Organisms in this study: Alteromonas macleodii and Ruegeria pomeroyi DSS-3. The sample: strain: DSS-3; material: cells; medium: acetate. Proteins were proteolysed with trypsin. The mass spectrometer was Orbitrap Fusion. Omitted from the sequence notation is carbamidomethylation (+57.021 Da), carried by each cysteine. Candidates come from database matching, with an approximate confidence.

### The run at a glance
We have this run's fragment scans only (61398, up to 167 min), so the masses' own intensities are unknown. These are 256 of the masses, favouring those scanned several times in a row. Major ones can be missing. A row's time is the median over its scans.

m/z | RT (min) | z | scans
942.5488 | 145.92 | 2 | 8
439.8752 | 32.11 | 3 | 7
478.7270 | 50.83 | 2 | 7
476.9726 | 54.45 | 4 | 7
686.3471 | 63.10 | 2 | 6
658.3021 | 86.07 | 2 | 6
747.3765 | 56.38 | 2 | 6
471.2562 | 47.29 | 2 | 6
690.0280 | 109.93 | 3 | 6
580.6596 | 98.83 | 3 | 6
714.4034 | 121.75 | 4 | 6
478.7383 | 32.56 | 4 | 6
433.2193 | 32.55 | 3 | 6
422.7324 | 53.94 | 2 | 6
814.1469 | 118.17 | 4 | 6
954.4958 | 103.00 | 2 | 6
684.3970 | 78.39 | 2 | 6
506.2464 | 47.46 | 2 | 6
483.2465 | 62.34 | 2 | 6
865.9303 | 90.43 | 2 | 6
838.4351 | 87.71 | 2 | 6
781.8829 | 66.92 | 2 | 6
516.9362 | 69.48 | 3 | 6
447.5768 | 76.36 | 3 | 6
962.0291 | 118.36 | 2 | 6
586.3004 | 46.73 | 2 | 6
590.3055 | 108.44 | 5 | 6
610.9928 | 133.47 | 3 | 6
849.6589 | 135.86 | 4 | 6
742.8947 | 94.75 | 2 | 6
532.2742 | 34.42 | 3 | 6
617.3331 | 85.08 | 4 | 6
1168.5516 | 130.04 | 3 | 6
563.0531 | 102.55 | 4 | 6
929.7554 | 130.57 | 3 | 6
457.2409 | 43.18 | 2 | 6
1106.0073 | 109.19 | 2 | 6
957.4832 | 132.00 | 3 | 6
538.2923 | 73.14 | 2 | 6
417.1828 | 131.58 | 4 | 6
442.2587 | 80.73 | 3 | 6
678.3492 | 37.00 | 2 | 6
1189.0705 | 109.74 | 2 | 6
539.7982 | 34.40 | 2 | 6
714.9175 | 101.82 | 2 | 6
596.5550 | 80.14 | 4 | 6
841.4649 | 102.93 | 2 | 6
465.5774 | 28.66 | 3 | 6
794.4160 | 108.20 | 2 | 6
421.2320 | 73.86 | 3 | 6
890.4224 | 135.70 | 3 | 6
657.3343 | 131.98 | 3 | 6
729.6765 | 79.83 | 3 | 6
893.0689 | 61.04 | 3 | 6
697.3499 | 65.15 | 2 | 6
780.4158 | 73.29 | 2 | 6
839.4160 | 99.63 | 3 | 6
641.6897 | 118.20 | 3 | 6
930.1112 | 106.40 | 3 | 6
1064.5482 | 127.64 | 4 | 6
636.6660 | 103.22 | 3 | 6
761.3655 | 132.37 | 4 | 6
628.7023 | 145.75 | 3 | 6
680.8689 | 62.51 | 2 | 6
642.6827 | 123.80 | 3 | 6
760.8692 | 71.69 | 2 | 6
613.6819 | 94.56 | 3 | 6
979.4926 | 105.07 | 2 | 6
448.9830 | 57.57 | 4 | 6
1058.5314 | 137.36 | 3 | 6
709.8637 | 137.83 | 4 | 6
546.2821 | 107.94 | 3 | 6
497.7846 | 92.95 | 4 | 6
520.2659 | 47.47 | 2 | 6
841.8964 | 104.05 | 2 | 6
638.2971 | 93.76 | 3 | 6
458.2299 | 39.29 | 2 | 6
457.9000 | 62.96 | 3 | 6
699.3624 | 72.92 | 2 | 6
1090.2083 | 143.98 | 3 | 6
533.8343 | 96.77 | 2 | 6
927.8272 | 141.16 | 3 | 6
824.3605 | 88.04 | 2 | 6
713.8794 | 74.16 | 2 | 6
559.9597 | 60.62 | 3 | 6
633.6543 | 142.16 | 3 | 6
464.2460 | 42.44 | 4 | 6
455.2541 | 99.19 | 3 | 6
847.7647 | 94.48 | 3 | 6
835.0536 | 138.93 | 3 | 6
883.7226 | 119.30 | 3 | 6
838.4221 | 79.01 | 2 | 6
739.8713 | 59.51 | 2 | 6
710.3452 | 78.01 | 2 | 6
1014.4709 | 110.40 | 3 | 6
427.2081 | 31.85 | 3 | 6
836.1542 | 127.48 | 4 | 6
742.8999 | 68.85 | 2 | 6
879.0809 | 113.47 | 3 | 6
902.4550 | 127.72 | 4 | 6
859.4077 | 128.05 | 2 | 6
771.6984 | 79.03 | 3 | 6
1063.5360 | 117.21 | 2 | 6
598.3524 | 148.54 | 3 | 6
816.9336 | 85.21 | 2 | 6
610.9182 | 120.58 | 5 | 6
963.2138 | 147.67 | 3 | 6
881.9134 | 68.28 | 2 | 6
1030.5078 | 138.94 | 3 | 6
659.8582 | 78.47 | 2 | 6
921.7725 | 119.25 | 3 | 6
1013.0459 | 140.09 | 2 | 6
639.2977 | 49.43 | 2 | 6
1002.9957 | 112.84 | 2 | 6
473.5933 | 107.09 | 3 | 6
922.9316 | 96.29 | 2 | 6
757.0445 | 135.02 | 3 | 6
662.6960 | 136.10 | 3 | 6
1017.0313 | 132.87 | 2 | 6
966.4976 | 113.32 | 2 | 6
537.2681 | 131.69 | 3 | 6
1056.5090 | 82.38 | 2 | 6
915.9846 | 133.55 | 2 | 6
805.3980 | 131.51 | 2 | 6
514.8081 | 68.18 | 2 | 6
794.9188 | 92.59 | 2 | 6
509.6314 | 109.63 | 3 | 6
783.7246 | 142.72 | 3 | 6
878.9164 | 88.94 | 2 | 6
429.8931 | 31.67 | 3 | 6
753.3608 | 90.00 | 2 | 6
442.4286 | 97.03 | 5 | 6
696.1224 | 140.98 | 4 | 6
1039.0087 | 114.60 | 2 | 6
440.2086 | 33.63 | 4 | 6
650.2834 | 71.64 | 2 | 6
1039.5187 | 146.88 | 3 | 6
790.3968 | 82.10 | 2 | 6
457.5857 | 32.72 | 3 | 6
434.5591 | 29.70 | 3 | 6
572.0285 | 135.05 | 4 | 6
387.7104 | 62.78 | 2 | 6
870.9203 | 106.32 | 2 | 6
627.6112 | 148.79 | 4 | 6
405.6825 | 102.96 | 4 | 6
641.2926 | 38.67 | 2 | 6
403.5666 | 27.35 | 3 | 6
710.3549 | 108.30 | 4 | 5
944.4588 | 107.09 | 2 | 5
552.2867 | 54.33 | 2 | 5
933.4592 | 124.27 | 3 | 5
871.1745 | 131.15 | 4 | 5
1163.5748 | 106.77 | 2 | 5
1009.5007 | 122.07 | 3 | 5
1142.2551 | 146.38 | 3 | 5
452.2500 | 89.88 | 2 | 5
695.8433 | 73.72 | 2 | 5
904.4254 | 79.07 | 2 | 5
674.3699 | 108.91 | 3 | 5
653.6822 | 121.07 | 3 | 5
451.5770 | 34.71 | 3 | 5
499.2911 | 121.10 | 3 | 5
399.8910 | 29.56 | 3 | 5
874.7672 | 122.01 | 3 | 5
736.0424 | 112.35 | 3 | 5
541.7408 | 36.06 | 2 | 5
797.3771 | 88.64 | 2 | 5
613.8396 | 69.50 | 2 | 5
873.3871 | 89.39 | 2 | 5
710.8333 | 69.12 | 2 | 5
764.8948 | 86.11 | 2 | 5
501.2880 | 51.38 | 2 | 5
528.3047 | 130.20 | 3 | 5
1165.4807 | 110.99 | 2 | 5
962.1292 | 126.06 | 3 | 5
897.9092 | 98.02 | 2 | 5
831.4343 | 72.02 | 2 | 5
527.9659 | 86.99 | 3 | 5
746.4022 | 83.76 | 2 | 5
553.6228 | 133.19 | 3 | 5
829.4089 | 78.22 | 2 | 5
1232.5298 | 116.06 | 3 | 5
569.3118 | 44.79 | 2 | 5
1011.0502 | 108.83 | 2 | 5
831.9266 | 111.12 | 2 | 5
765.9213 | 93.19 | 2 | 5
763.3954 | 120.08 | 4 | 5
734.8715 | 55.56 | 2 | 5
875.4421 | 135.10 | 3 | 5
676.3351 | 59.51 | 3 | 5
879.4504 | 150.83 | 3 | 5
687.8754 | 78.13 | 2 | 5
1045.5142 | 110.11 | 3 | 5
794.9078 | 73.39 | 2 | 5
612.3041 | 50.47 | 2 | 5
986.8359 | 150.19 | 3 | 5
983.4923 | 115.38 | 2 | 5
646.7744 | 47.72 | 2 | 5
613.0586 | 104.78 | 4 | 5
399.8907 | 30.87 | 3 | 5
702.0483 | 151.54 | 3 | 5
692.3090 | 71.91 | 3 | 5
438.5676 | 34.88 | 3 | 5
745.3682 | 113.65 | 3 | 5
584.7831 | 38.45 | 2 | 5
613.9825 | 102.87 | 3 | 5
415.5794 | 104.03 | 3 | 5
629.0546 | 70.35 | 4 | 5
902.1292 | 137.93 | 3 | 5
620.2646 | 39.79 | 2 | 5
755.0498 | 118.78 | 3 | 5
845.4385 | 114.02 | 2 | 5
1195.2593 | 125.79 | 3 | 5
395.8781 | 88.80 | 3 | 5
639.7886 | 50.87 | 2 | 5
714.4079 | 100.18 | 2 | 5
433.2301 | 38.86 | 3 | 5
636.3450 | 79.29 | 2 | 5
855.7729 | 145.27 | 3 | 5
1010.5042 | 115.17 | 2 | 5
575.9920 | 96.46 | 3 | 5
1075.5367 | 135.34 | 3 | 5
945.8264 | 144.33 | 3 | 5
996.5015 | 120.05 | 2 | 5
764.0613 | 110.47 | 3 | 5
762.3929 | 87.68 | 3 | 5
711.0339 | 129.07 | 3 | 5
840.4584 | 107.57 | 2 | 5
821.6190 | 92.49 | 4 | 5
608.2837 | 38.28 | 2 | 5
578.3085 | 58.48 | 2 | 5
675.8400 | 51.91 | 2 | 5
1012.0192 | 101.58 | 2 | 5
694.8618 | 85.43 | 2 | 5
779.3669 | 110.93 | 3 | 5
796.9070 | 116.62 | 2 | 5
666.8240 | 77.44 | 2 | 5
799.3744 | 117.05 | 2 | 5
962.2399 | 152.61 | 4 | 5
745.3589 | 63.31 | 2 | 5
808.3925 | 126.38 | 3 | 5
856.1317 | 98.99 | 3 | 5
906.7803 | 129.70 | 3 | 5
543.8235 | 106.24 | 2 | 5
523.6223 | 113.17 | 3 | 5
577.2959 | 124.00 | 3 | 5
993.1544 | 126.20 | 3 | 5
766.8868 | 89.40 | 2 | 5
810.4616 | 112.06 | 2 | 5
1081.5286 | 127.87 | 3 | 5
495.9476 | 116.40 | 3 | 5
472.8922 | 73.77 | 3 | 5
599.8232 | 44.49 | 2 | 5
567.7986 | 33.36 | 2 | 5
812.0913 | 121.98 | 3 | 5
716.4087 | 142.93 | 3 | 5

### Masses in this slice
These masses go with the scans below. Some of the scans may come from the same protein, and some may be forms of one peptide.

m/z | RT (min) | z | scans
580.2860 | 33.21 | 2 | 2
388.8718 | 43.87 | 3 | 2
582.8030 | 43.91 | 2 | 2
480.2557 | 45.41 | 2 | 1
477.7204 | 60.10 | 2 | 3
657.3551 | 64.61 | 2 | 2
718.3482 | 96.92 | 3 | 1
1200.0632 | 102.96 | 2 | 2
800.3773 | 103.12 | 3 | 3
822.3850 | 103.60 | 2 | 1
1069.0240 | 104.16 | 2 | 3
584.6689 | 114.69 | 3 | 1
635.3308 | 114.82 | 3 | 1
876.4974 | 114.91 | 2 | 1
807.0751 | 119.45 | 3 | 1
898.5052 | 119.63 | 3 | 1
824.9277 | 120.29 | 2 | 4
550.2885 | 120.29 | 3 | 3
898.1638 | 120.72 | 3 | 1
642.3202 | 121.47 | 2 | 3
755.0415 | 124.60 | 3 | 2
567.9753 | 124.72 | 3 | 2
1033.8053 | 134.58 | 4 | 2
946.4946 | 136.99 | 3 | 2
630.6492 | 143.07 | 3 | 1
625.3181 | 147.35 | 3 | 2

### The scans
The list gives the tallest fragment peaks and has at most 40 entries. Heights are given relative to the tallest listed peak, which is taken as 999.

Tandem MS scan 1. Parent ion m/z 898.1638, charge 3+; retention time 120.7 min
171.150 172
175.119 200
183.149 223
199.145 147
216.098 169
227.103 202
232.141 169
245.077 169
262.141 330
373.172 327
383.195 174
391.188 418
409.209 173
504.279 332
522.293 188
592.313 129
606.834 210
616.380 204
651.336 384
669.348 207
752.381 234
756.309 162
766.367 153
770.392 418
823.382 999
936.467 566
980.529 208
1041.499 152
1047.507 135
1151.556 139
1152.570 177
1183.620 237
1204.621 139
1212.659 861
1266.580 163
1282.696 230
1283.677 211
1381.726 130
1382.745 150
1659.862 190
Matches:
#1 VVLDEEAGKIEVVVPEEQLSLAIGR - 90%
Protein: Transcription termination/antitermination protein NusA (nusA, Q5LWL2)
Labelled peaks:
175.119 y1
232.141 y2
616.380 y6
1212.659 y11
606.834 y11 2+
199.145 b2
1183.620 b11
592.313 b11 2+
1282.696 b12
171.150 a2

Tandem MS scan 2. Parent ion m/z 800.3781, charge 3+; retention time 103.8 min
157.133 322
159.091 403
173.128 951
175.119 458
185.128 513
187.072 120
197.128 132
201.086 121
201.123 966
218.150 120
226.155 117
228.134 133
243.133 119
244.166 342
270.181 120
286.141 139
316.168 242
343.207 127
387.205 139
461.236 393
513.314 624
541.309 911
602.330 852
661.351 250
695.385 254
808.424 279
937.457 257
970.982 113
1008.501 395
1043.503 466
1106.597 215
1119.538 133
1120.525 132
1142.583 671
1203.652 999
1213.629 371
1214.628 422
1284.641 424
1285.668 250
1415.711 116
Matches:
#1 TVVADEELENYQAEFTVDQAK - 90%
Protein: Transcription termination/antitermination protein NusA (nusA, Q5LWL2)
Labelled peaks:
218.150 y2
461.236 y4
661.351 y6
808.424 y7
937.457 y8
1008.501 y9
201.123 b2
1119.538 y10-NH3
173.128 a2
270.181 internal VVA
286.141 internal VAD

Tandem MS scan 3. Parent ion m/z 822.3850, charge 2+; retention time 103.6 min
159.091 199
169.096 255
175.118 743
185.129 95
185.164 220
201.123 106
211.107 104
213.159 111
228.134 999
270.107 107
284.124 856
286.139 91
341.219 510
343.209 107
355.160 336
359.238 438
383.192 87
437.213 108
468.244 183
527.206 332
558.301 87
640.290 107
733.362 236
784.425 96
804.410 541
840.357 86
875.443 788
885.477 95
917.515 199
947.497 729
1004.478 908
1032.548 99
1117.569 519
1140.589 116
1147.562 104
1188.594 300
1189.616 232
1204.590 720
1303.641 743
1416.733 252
Matches:
#1 GDPADALEAACVDALR - 99%
Protein: Aldehyde dehydrogenase family protein (SPOA0243, Q5LKY6)
Labelled peaks:
175.118 y1
359.238 y3
733.362 y6
804.410 y7
875.443 y8
1004.478 y9
1117.569 y10
1188.594 y11
1303.641 y12
270.107 b3
527.206 b6
640.290 b7
840.357 b9
169.096 internal PA
185.129 internal AL
284.124 internal DPA
286.139 internal VDA
355.160 internal PADA
468.244 internal PADAL
Apparently also in the isolation window: VQLVGDDLFVTNPAR, charge 2, m/z 822.44; its peaks: b2 228.134, b3 341.219, y3 343.209, y5 558.301, y8 917.515, y9 1032.548, y10 1147.562, y11 1204.590, y13 1416.733

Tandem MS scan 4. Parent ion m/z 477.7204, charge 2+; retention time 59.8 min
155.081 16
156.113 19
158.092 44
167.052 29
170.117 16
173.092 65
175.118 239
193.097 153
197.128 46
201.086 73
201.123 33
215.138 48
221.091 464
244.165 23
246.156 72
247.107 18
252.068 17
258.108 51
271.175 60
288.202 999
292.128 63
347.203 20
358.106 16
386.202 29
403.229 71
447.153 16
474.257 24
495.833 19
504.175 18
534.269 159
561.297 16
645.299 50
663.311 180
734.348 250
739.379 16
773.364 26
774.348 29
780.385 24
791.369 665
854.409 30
Matches:
#1 YGAEMDIR - 99%
Protein: Transcription termination/antitermination protein NusA (nusA, Q5LWL2)
Labelled peaks:
175.118 y1
288.202 y2
403.229 y3
534.269 y4
663.311 y5
734.348 y6
791.369 y7
221.091 b2
292.128 b3
158.092 y1-NH3
271.175 y2-NH3
386.202 y3-NH3
645.299 y5-H2O
773.364 y7-H2O
774.348 y7-NH3
193.097 a2
173.092 internal AE-CO
201.086 internal AE
258.108 internal GAE
447.153 internal AEMD

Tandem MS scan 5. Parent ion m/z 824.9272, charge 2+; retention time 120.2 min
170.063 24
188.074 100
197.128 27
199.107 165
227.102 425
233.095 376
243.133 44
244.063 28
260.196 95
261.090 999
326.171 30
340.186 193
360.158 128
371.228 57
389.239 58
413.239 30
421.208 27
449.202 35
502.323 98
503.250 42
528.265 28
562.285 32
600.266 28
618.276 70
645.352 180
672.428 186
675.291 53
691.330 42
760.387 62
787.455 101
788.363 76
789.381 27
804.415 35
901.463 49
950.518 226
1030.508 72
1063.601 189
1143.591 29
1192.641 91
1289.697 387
Matches:
#1 MEVPEIYDGIIEIK - 99%
Protein: Transcription termination/antitermination protein NusA (nusA, Q5LWL2)
Labelled peaks:
260.196 y2
389.239 y3
502.323 y4
672.428 y6
787.455 y7
950.518 y8
1063.601 y9
1192.641 y10
1289.697 y11
645.352 y11 2+
261.090 b2
360.158 b3
371.228 y3-H2O
233.095 a2
197.128 internal VP
199.107 internal PE-CO
227.102 internal PE
243.133 internal EI
326.171 internal EVP
340.186 internal PEI
413.239 internal GIIE
449.202 internal IYDG
503.250 internal PEIY
618.276 internal PEIYD

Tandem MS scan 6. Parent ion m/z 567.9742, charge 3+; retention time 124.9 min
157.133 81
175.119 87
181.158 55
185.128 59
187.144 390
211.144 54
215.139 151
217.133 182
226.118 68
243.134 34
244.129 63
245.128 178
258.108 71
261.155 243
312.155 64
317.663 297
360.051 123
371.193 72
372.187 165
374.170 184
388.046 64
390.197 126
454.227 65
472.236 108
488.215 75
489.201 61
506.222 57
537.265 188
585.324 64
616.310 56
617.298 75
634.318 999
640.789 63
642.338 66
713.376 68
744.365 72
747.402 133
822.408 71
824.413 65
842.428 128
Matches:
#1 AALDTLGAELLPFENK - 99%
Protein: Uncharacterized protein (SPO1769, Q5LSJ9)
Labelled peaks:
261.155 y2
390.197 y3
537.265 y4
634.318 y5
317.663 y5 2+
747.402 y6
371.193 b4
472.236 b5
585.324 b6
642.338 b7
713.376 b8
842.428 b9
244.129 y2-NH3
372.187 y3-H2O
616.310 y5-H2O
617.298 y5-NH3
454.227 b5-H2O
824.413 b9-H2O
157.133 internal AL-CO
185.128 internal AL
187.144 internal TL-CO
211.144 internal LP
215.139 internal TL
217.133 internal PF-CO
243.134 internal EL
245.128 internal PF
258.108 internal GAE
374.170 internal PFE
488.215 internal PFEN

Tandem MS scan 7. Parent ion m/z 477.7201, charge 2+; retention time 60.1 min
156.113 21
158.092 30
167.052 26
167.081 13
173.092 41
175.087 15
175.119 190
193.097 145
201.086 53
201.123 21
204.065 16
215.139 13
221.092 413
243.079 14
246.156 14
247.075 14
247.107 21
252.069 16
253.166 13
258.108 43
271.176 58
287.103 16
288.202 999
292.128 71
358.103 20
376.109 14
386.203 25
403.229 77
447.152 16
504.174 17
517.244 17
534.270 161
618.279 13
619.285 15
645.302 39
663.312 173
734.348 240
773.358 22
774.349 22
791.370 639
The same precursor as scan 4 and at about the same time. Shared peaks include that scan's b3, y1, y2, y3, y4, y5, y6 and y7.
Matches:
#1 YGAEMDIR - 99%
Protein: Transcription termination/antitermination protein NusA (nusA, Q5LWL2)
Labelled peaks:
175.119 y1
288.202 y2
403.229 y3
534.270 y4
663.312 y5
734.348 y6
791.370 y7
221.092 b2
292.128 b3
158.092 y1-NH3
271.176 y2-NH3
386.203 y3-NH3
517.244 y4-NH3
645.302 y5-H2O
773.358 y7-H2O
774.349 y7-NH3
193.097 a2
173.092 internal AE-CO
201.086 internal AE
247.075 internal MD
258.108 internal GAE
447.152 internal AEMD

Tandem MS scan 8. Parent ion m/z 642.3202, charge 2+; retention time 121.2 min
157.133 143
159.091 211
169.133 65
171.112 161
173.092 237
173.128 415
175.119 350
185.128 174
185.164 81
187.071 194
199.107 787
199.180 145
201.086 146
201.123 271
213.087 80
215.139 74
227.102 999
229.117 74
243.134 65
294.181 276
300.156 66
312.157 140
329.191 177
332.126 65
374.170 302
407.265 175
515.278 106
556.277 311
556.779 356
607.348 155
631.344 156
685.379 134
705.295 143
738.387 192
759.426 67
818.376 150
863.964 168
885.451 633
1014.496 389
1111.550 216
Matches:
#1 TAPEFMAELFK - 99%
Protein: Transcription termination/antitermination protein NusA (nusA, Q5LWL2)
Labelled peaks:
294.181 y2
407.265 y3
607.348 y5
738.387 y6
885.451 y7
1014.496 y8
1111.550 y9
556.277 y9 2+
173.092 b2
332.126 internal MAE
374.170 internal PEF
705.295 internal PEFMAE
556.779 y9 2+ M+1

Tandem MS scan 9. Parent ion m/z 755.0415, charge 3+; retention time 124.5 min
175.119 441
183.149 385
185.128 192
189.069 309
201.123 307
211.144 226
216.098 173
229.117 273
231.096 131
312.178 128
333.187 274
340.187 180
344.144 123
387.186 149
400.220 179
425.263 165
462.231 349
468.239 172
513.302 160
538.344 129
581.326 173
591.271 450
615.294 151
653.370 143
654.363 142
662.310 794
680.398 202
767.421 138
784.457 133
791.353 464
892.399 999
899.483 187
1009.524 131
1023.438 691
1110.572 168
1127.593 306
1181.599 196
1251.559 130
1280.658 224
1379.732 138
Matches:
#1 LASQLTGLDIDIMTEAEESAR - 99%
Protein: Transcription termination/antitermination protein NusA (nusA, Q5LWL2)
Labelled peaks:
175.119 y1
333.187 y3
462.231 y4
591.271 y5
662.310 y6
791.353 y7
892.399 y8
1023.438 y9
1251.559 y11
185.128 b2
400.220 b4
513.302 b5
784.457 b8
899.483 b9
1127.593 b11
1110.572 b11-NH3
201.123 internal LD-CO
216.098 internal SQ
229.117 internal LD
231.096 internal TE
344.144 internal DID
387.186 internal TGLD
Apparently also in the isolation window: MGLPIEQLVVATNQNDILHR, charge 3, m/z 754.41; its peaks: b2 189.069, y2 312.178, y3 425.263, y4 538.344, y5 653.370, y10 1181.599, y12 1379.732

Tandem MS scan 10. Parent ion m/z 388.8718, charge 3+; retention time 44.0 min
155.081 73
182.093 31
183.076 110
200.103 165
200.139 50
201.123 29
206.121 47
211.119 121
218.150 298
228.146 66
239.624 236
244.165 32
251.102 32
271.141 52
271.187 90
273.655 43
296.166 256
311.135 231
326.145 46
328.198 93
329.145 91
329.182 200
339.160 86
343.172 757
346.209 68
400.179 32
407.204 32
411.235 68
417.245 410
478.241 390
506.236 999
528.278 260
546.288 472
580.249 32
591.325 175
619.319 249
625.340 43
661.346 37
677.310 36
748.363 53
Matches:
#1 ARDYLEAQAK - 99%
Protein: Transcription termination/antitermination protein NusA (nusA, Q5LWL2)
Labelled peaks:
218.150 y2
346.209 y3
417.245 y4
546.288 y5
228.146 b2
343.172 b3
506.236 b4
619.319 b5
748.363 b6
200.139 y2-H2O
201.123 y2-NH3
328.198 y3-H2O
329.182 y3-NH3
528.278 y5-H2O
211.119 b2-NH3
326.145 b3-NH3
478.241 a4
591.325 a5
200.103 internal AQ
271.141 internal AQA
311.135 internal EAQ-H2O
329.145 internal EAQ

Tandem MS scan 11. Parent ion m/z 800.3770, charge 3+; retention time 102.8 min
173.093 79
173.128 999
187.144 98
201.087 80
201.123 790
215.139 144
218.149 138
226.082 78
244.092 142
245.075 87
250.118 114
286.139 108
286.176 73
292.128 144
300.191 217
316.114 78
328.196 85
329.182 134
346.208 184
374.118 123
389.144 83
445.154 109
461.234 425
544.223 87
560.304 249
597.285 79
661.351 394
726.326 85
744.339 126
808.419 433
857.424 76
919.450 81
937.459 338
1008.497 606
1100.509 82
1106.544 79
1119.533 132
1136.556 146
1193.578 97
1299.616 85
The same precursor as scan 2. Shared peaks include that scan's b2, y2, y4, y6, y7, y8 and y9.
Matches:
#1 TVVADEELENYQAEFTVDQAK - 99%
Protein: Transcription termination/antitermination protein NusA (nusA, Q5LWL2)
Labelled peaks:
218.149 y2
346.208 y3
461.234 y4
560.304 y5
661.351 y6
808.419 y7
937.459 y8
1008.497 y9
1136.556 y10
1299.616 y11
201.123 b2
300.191 b3
744.339 b7
857.424 b8
1100.509 b10
328.196 y3-H2O
329.182 y3-NH3
919.450 y8-H2O
1119.533 y10-NH3
597.285 b6-H2O
726.326 b7-H2O
173.128 a2
173.093 internal AE-CO
201.087 internal AE
226.082 internal EN-H2O
244.092 internal EN
245.075 internal DE
286.139 internal VAD
292.128 internal YQ
316.114 internal ADE
374.118 internal DEE
445.154 internal ADEE

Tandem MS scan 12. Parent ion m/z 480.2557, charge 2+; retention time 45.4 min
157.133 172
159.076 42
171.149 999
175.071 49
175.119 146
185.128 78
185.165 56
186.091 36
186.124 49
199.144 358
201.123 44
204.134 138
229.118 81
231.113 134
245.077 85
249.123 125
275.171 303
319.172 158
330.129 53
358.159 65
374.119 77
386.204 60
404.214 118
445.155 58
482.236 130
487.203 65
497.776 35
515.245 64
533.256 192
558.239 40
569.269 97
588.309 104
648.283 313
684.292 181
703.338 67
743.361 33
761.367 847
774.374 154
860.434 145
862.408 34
Matches:
#1 VVLDEEAGK - 99%
Protein: Transcription termination/antitermination protein NusA (nusA, Q5LWL2)
Labelled peaks:
204.134 y2
275.171 y3
404.214 y4
533.256 y5
648.283 y6
761.367 y7
860.434 y8
199.144 b2
186.124 y2-H2O
386.204 y4-H2O
515.245 y5-H2O
743.361 y7-H2O
171.149 a2
201.123 internal LD-CO
229.118 internal LD
245.077 internal DE
330.129 internal EEA
358.159 internal LDE
374.119 internal DEE
445.155 internal DEEA
487.203 internal LDEE

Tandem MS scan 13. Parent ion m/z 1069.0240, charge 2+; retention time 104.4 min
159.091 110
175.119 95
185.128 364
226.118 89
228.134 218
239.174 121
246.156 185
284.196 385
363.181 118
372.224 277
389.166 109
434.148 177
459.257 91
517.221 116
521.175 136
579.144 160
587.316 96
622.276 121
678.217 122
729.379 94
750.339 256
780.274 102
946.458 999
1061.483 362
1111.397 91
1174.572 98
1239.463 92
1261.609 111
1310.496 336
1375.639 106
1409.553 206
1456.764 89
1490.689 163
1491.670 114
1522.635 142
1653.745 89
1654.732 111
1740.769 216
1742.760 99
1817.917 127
Matches:
#1 IAVISYDNSIDPVGACVGMR - 99%
Protein: Transcription termination/antitermination protein NusA (nusA, Q5LWL2)
Labelled peaks:
175.119 y1
363.181 y3
622.276 y5
750.339 y7
946.458 y9
1061.483 y10
1174.572 y11
1261.609 y12
1375.639 y13
1653.745 y15
1740.769 y16
185.128 b2
284.196 b3
228.134 internal VGA

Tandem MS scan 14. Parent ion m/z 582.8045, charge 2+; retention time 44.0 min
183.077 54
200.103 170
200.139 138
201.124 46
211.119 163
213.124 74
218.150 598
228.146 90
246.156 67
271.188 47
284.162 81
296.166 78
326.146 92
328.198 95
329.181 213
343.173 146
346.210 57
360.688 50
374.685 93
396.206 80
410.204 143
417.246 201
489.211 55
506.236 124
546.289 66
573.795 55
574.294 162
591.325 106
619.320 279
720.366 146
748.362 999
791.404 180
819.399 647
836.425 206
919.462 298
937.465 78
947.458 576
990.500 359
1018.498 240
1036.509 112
Same neutral mass as scan 10, in a different charge state and at about the same time. Recurring here: scan 10's b3, b4, b5, b6, y2, y3, y4 and y5.
Matches:
#1 ARDYLEAQAK - 99%
Protein: Transcription termination/antitermination protein NusA (nusA, Q5LWL2)
Labelled peaks:
218.150 y2
346.210 y3
417.246 y4
546.289 y5
937.465 y8
228.146 b2
343.173 b3
506.236 b4
619.320 b5
748.362 b6
374.685 b6 2+
819.399 b7
410.204 b7 2+
947.458 b8
1018.498 b9
200.139 y2-H2O
201.124 y2-NH3
328.198 y3-H2O
329.181 y3-NH3
211.119 b2-NH3
326.146 b3-NH3
489.211 b4-NH3
591.325 a5
720.366 a6
791.404 a7
919.462 a8
990.500 a9
573.795 prec-H2O 2+
574.294 prec-NH3 2+
200.103 internal AQ

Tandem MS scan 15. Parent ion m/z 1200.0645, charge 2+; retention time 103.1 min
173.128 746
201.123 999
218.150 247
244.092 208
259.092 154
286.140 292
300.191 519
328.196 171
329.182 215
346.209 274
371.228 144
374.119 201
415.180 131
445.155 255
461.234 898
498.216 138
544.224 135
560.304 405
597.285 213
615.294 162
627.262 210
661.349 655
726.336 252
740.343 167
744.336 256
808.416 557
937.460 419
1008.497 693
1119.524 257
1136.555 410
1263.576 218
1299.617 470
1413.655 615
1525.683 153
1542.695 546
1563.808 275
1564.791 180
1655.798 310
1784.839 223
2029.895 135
The same neutral mass as scan 2, in a different charge state. Shared peaks include that scan's b2, y2, y4, y6, y7, y8 and y9.
Matches:
#1 TVVADEELENYQAEFTVDQAK - 99%
Protein: Transcription termination/antitermination protein NusA (nusA, Q5LWL2)
Labelled peaks:
218.150 y2
346.209 y3
461.234 y4
560.304 y5
661.349 y6
808.416 y7
937.460 y8
1008.497 y9
1136.555 y10
1299.617 y11
1413.655 y12
1542.695 y13
1655.798 y14
1784.839 y15
201.123 b2
300.191 b3
371.228 b4
615.294 b6
744.336 b7
1263.576 b11
328.196 y3-H2O
329.182 y3-NH3
1119.524 y10-NH3
1525.683 y13-NH3
597.285 b6-H2O
726.336 b7-H2O
173.128 a2
244.092 internal EN
259.092 internal EE
286.140 internal VAD
374.119 internal DEE
415.180 internal VADE
445.155 internal ADEE

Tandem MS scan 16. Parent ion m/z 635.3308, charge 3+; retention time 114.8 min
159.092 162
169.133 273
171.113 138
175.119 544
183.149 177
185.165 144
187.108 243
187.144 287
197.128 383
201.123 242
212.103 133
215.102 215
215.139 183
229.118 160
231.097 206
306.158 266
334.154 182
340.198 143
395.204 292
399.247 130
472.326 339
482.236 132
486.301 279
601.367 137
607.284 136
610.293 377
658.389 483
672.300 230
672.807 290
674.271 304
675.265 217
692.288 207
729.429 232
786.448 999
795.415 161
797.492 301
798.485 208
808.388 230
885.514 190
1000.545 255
Matches:
#1 EEYGNVIVDVGAGEAILR - 99%
Protein: Transcription termination/antitermination protein NusA (nusA, Q5LWL2)
Labelled peaks:
175.119 y1
472.326 y4
601.367 y5
658.389 y6
729.429 y7
786.448 y8
885.514 y9
1000.545 y10
692.288 b6
674.271 b6-H2O
675.265 b6-NH3
231.097 a2
187.108 internal VD-CO
215.102 internal VD

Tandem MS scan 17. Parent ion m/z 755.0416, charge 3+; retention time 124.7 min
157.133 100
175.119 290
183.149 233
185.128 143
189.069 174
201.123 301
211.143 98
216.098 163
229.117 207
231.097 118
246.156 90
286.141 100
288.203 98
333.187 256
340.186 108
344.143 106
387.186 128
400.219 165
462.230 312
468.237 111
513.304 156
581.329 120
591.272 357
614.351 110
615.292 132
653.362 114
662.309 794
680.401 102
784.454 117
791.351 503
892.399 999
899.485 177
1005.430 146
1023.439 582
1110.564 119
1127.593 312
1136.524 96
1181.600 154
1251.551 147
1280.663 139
Same precursor as scan 9 and at about the same time. Recurring here: scan 9's y3, y4, y5, y6, y7, y8, y9 and y11.
Matches:
#1 LASQLTGLDIDIMTEAEESAR - 99%
Protein: Transcription termination/antitermination protein NusA (nusA, Q5LWL2)
Labelled peaks:
175.119 y1
246.156 y2
333.187 y3
462.230 y4
591.272 y5
662.309 y6
791.351 y7
892.399 y8
1023.439 y9
1136.524 y10
1251.551 y11
185.128 b2
400.219 b4
513.304 b5
614.351 b6
784.454 b8
899.485 b9
1127.593 b11
1005.430 y9-H2O
653.362 b7-H2O
1110.564 b11-NH3
157.133 a2
201.123 internal LD-CO
216.098 internal SQ
229.117 internal LD
231.097 internal TE
286.141 internal GLD
344.143 internal DID
387.186 internal TGLD

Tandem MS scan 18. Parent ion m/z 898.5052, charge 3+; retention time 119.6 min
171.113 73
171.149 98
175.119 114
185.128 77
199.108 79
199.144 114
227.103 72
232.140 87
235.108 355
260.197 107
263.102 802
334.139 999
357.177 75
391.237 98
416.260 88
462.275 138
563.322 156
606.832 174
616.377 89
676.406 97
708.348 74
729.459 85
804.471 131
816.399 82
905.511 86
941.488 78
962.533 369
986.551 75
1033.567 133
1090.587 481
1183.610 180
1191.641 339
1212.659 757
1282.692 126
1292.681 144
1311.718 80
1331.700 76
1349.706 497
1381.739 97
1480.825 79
Matches:
#1 VVLDEEAGKIEVVVPEEQLSLAIGR selected as M+1 - 90%
Protein: Transcription termination/antitermination protein NusA (nusA, Q5LWL2)
Labelled peaks:
175.119 y1
232.140 y2
416.260 y4
616.377 y6
729.459 y7
986.551 y9
1212.659 y11
606.832 y11 2+
1311.718 y12
199.144 b2
941.488 b9
1183.610 b11
1282.692 b12
1381.739 b13
1480.825 b14
171.149 a2

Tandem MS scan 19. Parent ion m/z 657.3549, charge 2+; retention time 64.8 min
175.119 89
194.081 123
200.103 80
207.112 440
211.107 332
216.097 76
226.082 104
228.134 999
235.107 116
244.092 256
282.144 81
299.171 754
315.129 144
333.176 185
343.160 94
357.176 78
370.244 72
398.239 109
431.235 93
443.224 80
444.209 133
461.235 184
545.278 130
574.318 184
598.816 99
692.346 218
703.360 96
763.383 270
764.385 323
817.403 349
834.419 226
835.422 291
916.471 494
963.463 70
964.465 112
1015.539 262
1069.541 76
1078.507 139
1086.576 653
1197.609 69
Matches:
#1 VQAVVNELQGEK - 99%
Protein: Transcription termination/antitermination protein NusA (nusA, Q5LWL2)
Labelled peaks:
333.176 y3
461.235 y4
574.318 y5
703.360 y6
817.403 y7
916.471 y8
1015.539 y9
1086.576 y10
228.134 b2
299.171 b3
398.239 b4
443.224 y4-H2O
444.209 y4-NH3
1069.541 y10-NH3
1197.609 y11-NH3
598.816 y11-H2O 2+
211.107 b2-NH3
282.144 b3-NH3
370.244 a4
200.103 internal QA
216.097 internal NE-CO
226.082 internal NE-H2O
244.092 internal NE
315.129 internal QGE
343.160 internal VNE
357.176 internal NEL
Apparently also in the isolation window: SFNEAAFNGAQR, charge 2, m/z 656.31; its peaks: y1 175.119, b2 235.107, y4 431.235, y5 545.278, y6 692.346, y7 763.383, y8 834.419, y9 963.463

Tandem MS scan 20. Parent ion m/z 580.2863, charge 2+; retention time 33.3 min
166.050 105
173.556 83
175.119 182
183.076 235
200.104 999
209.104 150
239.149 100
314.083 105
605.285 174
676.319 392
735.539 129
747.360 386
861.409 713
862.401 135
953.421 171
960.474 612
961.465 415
Matches:
#1 AQVNAACQAAR - 99%
Protein: Aldehyde dehydrogenase family protein (SPOA0243, Q5LKY6)
Labelled peaks:
175.119 y1
605.285 y5
676.319 y6
747.360 y7
861.409 y8
960.474 y9
200.104 b2
183.076 b2-NH3

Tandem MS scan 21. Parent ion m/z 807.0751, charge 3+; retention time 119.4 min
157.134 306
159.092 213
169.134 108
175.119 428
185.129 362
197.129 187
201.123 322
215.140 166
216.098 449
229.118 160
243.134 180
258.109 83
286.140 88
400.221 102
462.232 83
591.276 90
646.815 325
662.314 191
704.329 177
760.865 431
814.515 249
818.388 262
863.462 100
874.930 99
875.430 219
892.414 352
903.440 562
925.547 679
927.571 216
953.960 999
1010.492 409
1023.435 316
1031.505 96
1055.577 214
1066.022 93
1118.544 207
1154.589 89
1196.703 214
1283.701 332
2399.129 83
Against scan 17, the neutral mass is about 156.10 Da heavier. Shared peaks include scan 17's b2, b4 and y1.
Matches:
#1 LASQLTGLDIDIMTEAEESARR - 90%
Protein: Transcription termination/antitermination protein NusA (nusA, Q5LWL2)
Labelled peaks:
175.119 y1
646.815 y11 2+
704.329 y12 2+
760.865 y13 2+
818.388 y14 2+
874.930 y15 2+
903.440 y16 2+
953.960 y17 2+
1010.492 y18 2+
185.129 b2
400.221 b4
1066.022 y19-NH3 2+
157.134 a2
197.129 internal LT-H2O
201.123 internal LD-CO
215.140 internal LT
216.098 internal SQ
229.118 internal LD
286.140 internal GLD

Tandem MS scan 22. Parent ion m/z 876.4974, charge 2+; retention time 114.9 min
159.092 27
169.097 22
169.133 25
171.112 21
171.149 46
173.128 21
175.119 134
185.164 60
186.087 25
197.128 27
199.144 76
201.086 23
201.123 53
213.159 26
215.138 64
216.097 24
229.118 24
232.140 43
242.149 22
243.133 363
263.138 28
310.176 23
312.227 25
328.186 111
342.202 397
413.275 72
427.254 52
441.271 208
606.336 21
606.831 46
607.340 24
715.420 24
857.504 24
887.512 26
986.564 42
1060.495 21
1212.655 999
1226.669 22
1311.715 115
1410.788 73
Against scan 1, this peptide measures about 940.49 Da lighter. Recurring here: that scan's y1, y2, y11 and y11 2+. Moved by the same mass: scan 1's b11 to 243.133 (b2 here), b12 to 342.202 (b3 here).
Matches:
#1 IEVVVPEEQLSLAIGR - 99%
Protein: Transcription termination/antitermination protein NusA (nusA, Q5LWL2)
Labelled peaks:
175.119 y1
232.140 y2
986.564 y9
1212.655 y11
606.831 y11 2+
1311.715 y12
1410.788 y13
243.133 b2
342.202 b3
441.271 b4
215.138 a2
413.275 a4
169.133 internal VP-CO
171.112 internal IG
171.149 internal VV-CO
173.128 internal LS-CO
197.128 internal VP
199.144 internal VV
201.123 internal LS
229.118 internal EV
242.149 internal QL
310.176 internal EVV-H2O
328.186 internal EVV
427.254 internal EVVV

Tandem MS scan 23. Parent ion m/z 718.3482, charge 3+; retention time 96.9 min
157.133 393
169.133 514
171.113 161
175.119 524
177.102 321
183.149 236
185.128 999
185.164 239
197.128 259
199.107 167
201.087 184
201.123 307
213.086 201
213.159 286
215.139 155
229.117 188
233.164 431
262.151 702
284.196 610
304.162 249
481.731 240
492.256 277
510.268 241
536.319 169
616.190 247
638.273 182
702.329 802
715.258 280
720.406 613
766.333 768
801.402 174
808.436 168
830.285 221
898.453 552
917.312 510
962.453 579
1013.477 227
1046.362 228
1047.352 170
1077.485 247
Against scan 13, this peptide measures about 15.99 Da heavier. The peaks in common include scan 13's b2, b3 and y1. Shifted by that mass: scan 13's y5 to 638.273, y7 to 766.333, y9 to 962.453, y10 to 1077.485.
Matches:
#1 IAVISYDNSIDPVGACVGM(+15.99)R - 90%
Protein: Transcription termination/antitermination protein NusA (nusA, Q5LWL2)
Labelled peaks:
175.119 y1
638.273 y5
766.333 y7
962.453 y9
481.731 y9 2+
1077.485 y10
185.128 b2
284.196 b3
801.402 y8-CH4SO
898.453 y9-CH4SO
1013.477 y10-CH4SO
157.133 a2

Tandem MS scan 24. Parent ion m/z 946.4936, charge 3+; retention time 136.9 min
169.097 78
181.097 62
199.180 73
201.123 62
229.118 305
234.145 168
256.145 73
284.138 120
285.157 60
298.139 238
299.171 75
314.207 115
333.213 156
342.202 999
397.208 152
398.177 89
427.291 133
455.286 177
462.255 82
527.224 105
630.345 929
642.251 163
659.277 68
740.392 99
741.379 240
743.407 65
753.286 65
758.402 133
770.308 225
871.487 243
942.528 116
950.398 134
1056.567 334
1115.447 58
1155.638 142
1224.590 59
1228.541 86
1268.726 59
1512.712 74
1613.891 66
Matches:
#1 IDIIPWNEDQPTFLVNALQPAEVSK - 99%
Protein: Transcription termination/antitermination protein NusA (nusA, Q5LWL2)
Labelled peaks:
234.145 y2
333.213 y3
462.255 y4
630.345 y6
758.402 y7
871.487 y8
942.528 y9
1056.567 y10
1155.638 y11
1268.726 y12
1613.891 y15
229.118 b2
342.202 b3
455.286 b4
1224.590 b10
740.392 y7-H2O
741.379 y7-NH3
201.123 a2
314.207 a3
427.291 a4
169.097 internal PA
256.145 internal PW-CO
284.138 internal PW
285.157 internal VNA
298.139 internal PAE
299.171 internal NAL
397.208 internal PAEV
527.224 internal PWNE
642.251 internal PWNED
770.308 internal PWNEDQ

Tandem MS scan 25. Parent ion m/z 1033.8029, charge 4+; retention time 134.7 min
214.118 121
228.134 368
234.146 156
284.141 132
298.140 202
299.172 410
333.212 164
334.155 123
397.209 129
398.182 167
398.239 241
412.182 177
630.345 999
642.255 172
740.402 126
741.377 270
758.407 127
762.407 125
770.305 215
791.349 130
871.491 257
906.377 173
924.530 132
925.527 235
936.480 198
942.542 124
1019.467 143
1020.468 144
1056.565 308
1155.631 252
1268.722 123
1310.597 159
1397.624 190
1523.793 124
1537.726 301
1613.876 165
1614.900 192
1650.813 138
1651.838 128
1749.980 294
Relative to scan 24, the neutral mass is about 1294.72 Da heavier. Shared peaks include scan 24's y6, y7, y8, y9, y10, y11, y12 and y15. Moved by the same mass: that scan's b4 to 1749.980 (b16 here).
Matches:
#1 VQAVVNELQGEKIDIIPWNEDQPTFLVNALQPAEVSK - 90%
Protein: Transcription termination/antitermination protein NusA (nusA, Q5LWL2)
Labelled peaks:
234.146 y2
333.212 y3
630.345 y6
758.407 y7
871.491 y8
942.542 y9
1056.565 y10
1155.631 y11
1268.722 y12
1613.876 y15
228.134 b2
299.172 b3
398.239 b4
740.402 b7
1523.793 b14
762.407 b14 2+
1749.980 b16
741.377 y7-NH3
924.530 y9-H2O
214.118 internal VN
284.141 internal PW
298.140 internal PAE
397.209 internal PAEV
398.182 internal PWN
642.255 internal PWNED

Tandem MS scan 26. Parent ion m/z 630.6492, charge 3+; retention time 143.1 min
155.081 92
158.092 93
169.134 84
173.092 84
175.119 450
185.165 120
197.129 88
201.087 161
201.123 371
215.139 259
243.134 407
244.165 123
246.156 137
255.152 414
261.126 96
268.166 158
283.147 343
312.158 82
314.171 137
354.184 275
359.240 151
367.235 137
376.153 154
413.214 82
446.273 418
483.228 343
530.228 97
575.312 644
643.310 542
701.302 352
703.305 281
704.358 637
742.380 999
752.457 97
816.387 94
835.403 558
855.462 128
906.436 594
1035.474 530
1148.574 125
Matches:
#1 M(+15.99)IDPGLVIEAMEESLAR - 99%
Protein: Transcription termination/antitermination protein NusA (nusA, Q5LWL2)
Labelled peaks:
175.119 y1
246.156 y2
359.240 y3
446.273 y4
575.312 y5
704.358 y6
835.403 y7
906.436 y8
1035.474 y9
1148.574 y10
261.126 b2
376.153 b3
530.228 b5
643.310 b6
742.380 b7
855.462 b8
158.092 y1-NH3
197.129 b2-CH4SO
312.158 b3-CH4SO
155.081 internal PG
173.092 internal EA-CO
201.087 internal EA
201.123 internal SL
215.139 internal IE-CO
243.134 internal IE
268.166 internal PGL
314.171 internal IEA
367.235 internal PGLV

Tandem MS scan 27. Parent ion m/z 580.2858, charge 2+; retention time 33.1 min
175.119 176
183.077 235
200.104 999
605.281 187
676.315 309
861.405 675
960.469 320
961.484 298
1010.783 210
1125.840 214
The same precursor as scan 20 and at about the same time. The peaks in common include scan 20's b2, y1, y5, y6, y8 and y9.
Matches:
#1 AQVNAACQAAR - 99%
Protein: Aldehyde dehydrogenase family protein (SPOA0243, Q5LKY6)
Labelled peaks:
175.119 y1
605.281 y5
676.315 y6
861.405 y8
960.469 y9
200.104 b2
183.077 b2-NH3

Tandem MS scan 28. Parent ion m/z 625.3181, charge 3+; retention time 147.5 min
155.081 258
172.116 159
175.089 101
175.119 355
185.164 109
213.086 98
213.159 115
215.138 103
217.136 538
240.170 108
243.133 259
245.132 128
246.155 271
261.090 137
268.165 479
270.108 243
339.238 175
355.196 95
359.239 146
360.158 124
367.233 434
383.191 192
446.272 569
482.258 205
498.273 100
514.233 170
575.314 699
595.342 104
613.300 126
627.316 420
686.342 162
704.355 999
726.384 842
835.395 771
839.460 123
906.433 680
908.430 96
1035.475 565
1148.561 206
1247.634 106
Relative to scan 26, the neutral mass is about 15.99 Da lighter. The peaks in common include that scan's y3, y4, y5, y6, y7, y8, y9 and y10. Shifted by that mass: that scan's b2 to 245.132, b3 to 360.158, b5 to 514.233, b6 to 627.316, b7 to 726.384.
Matches:
#1 MIDPGLVIEAMEESLAR - 99%
Protein: Transcription termination/antitermination protein NusA (nusA, Q5LWL2)
Labelled peaks:
175.119 y1
246.155 y2
359.239 y3
446.272 y4
575.314 y5
704.355 y6
835.395 y7
906.433 y8
1035.475 y9
1148.561 y10
1247.634 y11
245.132 b2
360.158 b3
514.233 b5
627.316 b6
726.384 b7
839.460 b8
686.342 y6-H2O
217.136 a2
155.081 internal PG
185.164 internal LV-CO
213.086 internal DP
213.159 internal LV
215.138 internal IE-CO
243.133 internal IE
261.090 internal ME
268.165 internal PGL
270.108 internal DPG
367.233 internal PGLV
383.191 internal IDPG

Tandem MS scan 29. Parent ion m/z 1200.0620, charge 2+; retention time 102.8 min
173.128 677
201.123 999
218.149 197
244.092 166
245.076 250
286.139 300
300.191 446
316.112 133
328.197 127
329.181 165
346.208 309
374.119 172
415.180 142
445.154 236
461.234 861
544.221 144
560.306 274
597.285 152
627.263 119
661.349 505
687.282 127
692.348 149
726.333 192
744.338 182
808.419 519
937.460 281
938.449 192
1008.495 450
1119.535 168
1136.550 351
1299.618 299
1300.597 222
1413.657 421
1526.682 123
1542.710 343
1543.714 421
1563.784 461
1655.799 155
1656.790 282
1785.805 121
Same neutral mass as scan 11, in a different charge state and at about the same time. Recurring here: scan 11's y4, y5, y6, y7, y8, y9, y10 and y11.
Matches:
#1 TVVADEELENYQAEFTVDQAK - 99%
Protein: Transcription termination/antitermination protein NusA (nusA, Q5LWL2)
Labelled peaks:
218.149 y2
346.208 y3
461.234 y4
560.306 y5
661.349 y6
808.419 y7
937.460 y8
1008.495 y9
1136.550 y10
1299.618 y11
1413.657 y12
1542.710 y13
1655.799 y14
201.123 b2
300.191 b3
744.338 b7
328.197 y3-H2O
329.181 y3-NH3
1119.535 y10-NH3
597.285 b6-H2O
726.333 b7-H2O
173.128 a2
244.092 internal EN
245.076 internal DE
286.139 internal VAD
316.112 internal ADE
374.119 internal DEE
415.180 internal VADE
445.154 internal ADEE
1543.714 y13 M+1
1656.790 y14 M+1

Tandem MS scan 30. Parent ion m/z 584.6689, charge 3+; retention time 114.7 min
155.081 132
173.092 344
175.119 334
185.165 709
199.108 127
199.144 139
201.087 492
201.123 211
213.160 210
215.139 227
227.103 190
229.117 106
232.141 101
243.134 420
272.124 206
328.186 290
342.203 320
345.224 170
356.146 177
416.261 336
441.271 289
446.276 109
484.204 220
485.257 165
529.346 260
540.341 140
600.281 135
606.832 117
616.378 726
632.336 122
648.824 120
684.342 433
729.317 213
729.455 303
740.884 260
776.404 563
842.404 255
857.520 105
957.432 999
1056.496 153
Same neutral mass as scan 22, in a different charge state and at about the same time. Recurring here: scan 22's b2, b3, b4, y1, y2 and y11 2+.
Matches:
#1 IEVVVPEEQLSLAIGR - 99%
Protein: Transcription termination/antitermination protein NusA (nusA, Q5LWL2)
Labelled peaks:
175.119 y1
232.141 y2
345.224 y3
416.261 y4
529.346 y5
616.378 y6
857.520 y8
606.832 y11 2+
243.134 b2
342.203 b3
441.271 b4
540.341 b5
215.139 a2
328.186 internal EVV
356.146 internal PEE
484.204 internal PEEQ

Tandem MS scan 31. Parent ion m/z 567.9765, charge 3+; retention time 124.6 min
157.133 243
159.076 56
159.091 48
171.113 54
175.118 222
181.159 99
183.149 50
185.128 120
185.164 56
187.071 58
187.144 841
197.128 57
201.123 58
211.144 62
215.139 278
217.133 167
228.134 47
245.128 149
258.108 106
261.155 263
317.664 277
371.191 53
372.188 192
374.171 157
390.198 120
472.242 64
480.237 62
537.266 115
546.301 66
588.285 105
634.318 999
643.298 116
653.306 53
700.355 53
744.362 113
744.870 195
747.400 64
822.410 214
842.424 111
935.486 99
Same precursor as scan 6 and at about the same time. The peaks in common include that scan's b5, b9, y2, y3, y4, y5, y5 2+ and y6.
Matches:
#1 AALDTLGAELLPFENK - 90%
Protein: Uncharacterized protein (SPO1769, Q5LSJ9)
Labelled peaks:
261.155 y2
390.198 y3
537.266 y4
634.318 y5
317.664 y5 2+
747.400 y6
371.191 b4
472.242 b5
842.424 b9
372.188 y3-H2O
258.108 internal GAE
374.171 internal PFE

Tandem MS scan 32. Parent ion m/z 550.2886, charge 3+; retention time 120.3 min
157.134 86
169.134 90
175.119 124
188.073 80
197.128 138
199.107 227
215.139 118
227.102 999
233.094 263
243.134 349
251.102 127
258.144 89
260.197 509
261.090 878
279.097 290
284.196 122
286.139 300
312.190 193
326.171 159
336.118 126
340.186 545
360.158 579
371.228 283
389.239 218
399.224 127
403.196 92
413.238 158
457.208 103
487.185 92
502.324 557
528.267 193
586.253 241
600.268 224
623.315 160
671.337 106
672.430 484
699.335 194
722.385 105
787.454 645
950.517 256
The same neutral mass as scan 5, at another charge and at about the same time. Recurring here: that scan's b2, b3, y2, y3, y4, y6, y7 and y8.
Matches:
#1 MEVPEIYDGIIEIK - 99%
Protein: Transcription termination/antitermination protein NusA (nusA, Q5LWL2)
Labelled peaks:
260.197 y2
389.239 y3
502.324 y4
672.430 y6
787.454 y7
950.517 y8
261.090 b2
360.158 b3
457.208 b4
586.253 b5
699.335 b6
371.228 y3-H2O
233.094 a2
671.337 a6
169.134 internal VP-CO
197.128 internal VP
199.107 internal PE-CO
215.139 internal EI-CO
227.102 internal PE
243.134 internal EI
251.102 internal YD-CO
279.097 internal YD
284.196 internal GII
286.139 internal DGI
326.171 internal EVP
336.118 internal YDG
340.186 internal PEI
399.224 internal DGII
413.238 internal GIIE

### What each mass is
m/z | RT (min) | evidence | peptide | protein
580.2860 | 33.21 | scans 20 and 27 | AQVNAACQAAR | Aldehyde dehydrogenase family protein (Q5LKY6)
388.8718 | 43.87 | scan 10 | ARDYLEAQAK | nusA
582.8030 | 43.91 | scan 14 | ARDYLEAQAK | nusA
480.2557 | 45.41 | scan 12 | VVLDEEAGK | nusA
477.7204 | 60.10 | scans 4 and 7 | YGAEMDIR | nusA
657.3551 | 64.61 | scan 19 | VQAVVNELQGEK | nusA
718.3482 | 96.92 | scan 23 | IAVISYDNSIDPVGACVGM(+15.99)R | nusA
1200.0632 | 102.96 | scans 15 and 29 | TVVADEELENYQAEFTVDQAK | nusA
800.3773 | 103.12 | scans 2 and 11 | TVVADEELENYQAEFTVDQAK | nusA
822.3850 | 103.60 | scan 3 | GDPADALEAACVDALR | Aldehyde dehydrogenase family protein (Q5LKY6)
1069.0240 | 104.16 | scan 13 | IAVISYDNSIDPVGACVGMR | nusA
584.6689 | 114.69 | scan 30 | IEVVVPEEQLSLAIGR | nusA
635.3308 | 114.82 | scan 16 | EEYGNVIVDVGAGEAILR | nusA
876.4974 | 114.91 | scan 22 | IEVVVPEEQLSLAIGR | nusA
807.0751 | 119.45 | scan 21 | LASQLTGLDIDIMTEAEESARR | nusA
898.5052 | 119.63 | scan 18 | VVLDEEAGKIEVVVPEEQLSLAIGR selected as M+1 | nusA
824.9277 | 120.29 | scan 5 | MEVPEIYDGIIEIK | nusA
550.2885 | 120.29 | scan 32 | MEVPEIYDGIIEIK | nusA
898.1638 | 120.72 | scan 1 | VVLDEEAGKIEVVVPEEQLSLAIGR | nusA
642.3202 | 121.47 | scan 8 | TAPEFMAELFK | nusA
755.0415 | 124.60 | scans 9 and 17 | LASQLTGLDIDIMTEAEESAR | nusA
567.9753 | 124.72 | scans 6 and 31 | AALDTLGAELLPFENK | Uncharacterized protein (Q5LSJ9)
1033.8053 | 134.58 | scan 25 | VQAVVNELQGEKIDIIPWNEDQPTFLVNALQPAEVSK | nusA
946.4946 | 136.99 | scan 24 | IDIIPWNEDQPTFLVNALQPAEVSK | nusA
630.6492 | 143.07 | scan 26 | M(+15.99)IDPGLVIEAMEESLAR | nusA
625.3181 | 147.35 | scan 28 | MIDPGLVIEAMEESLAR | nusA

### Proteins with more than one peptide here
- Scans 1, 2, 4, 5, 7, 8, 9, 10, 11, 12, 13, 14, 15, 16, 17, 18, 19, 21, 22, 23, 24, 25, 26, 28, 29, 30 and 32: 16 peptides of Transcription termination/antitermination protein NusA (nusA, Q5LWL2). These scans cover residues 23-39, 45-52, 69-89, 153-170, 207-231, 243-262, 266-327, 334-355 and 417-426 of its 541 residues.
- Scans 3, 20 and 27: 2 peptides of Aldehyde dehydrogenase family protein (SPOA0243, Q5LKY6). These scans cover residues 35-45 and 306-321 of its 500 residues.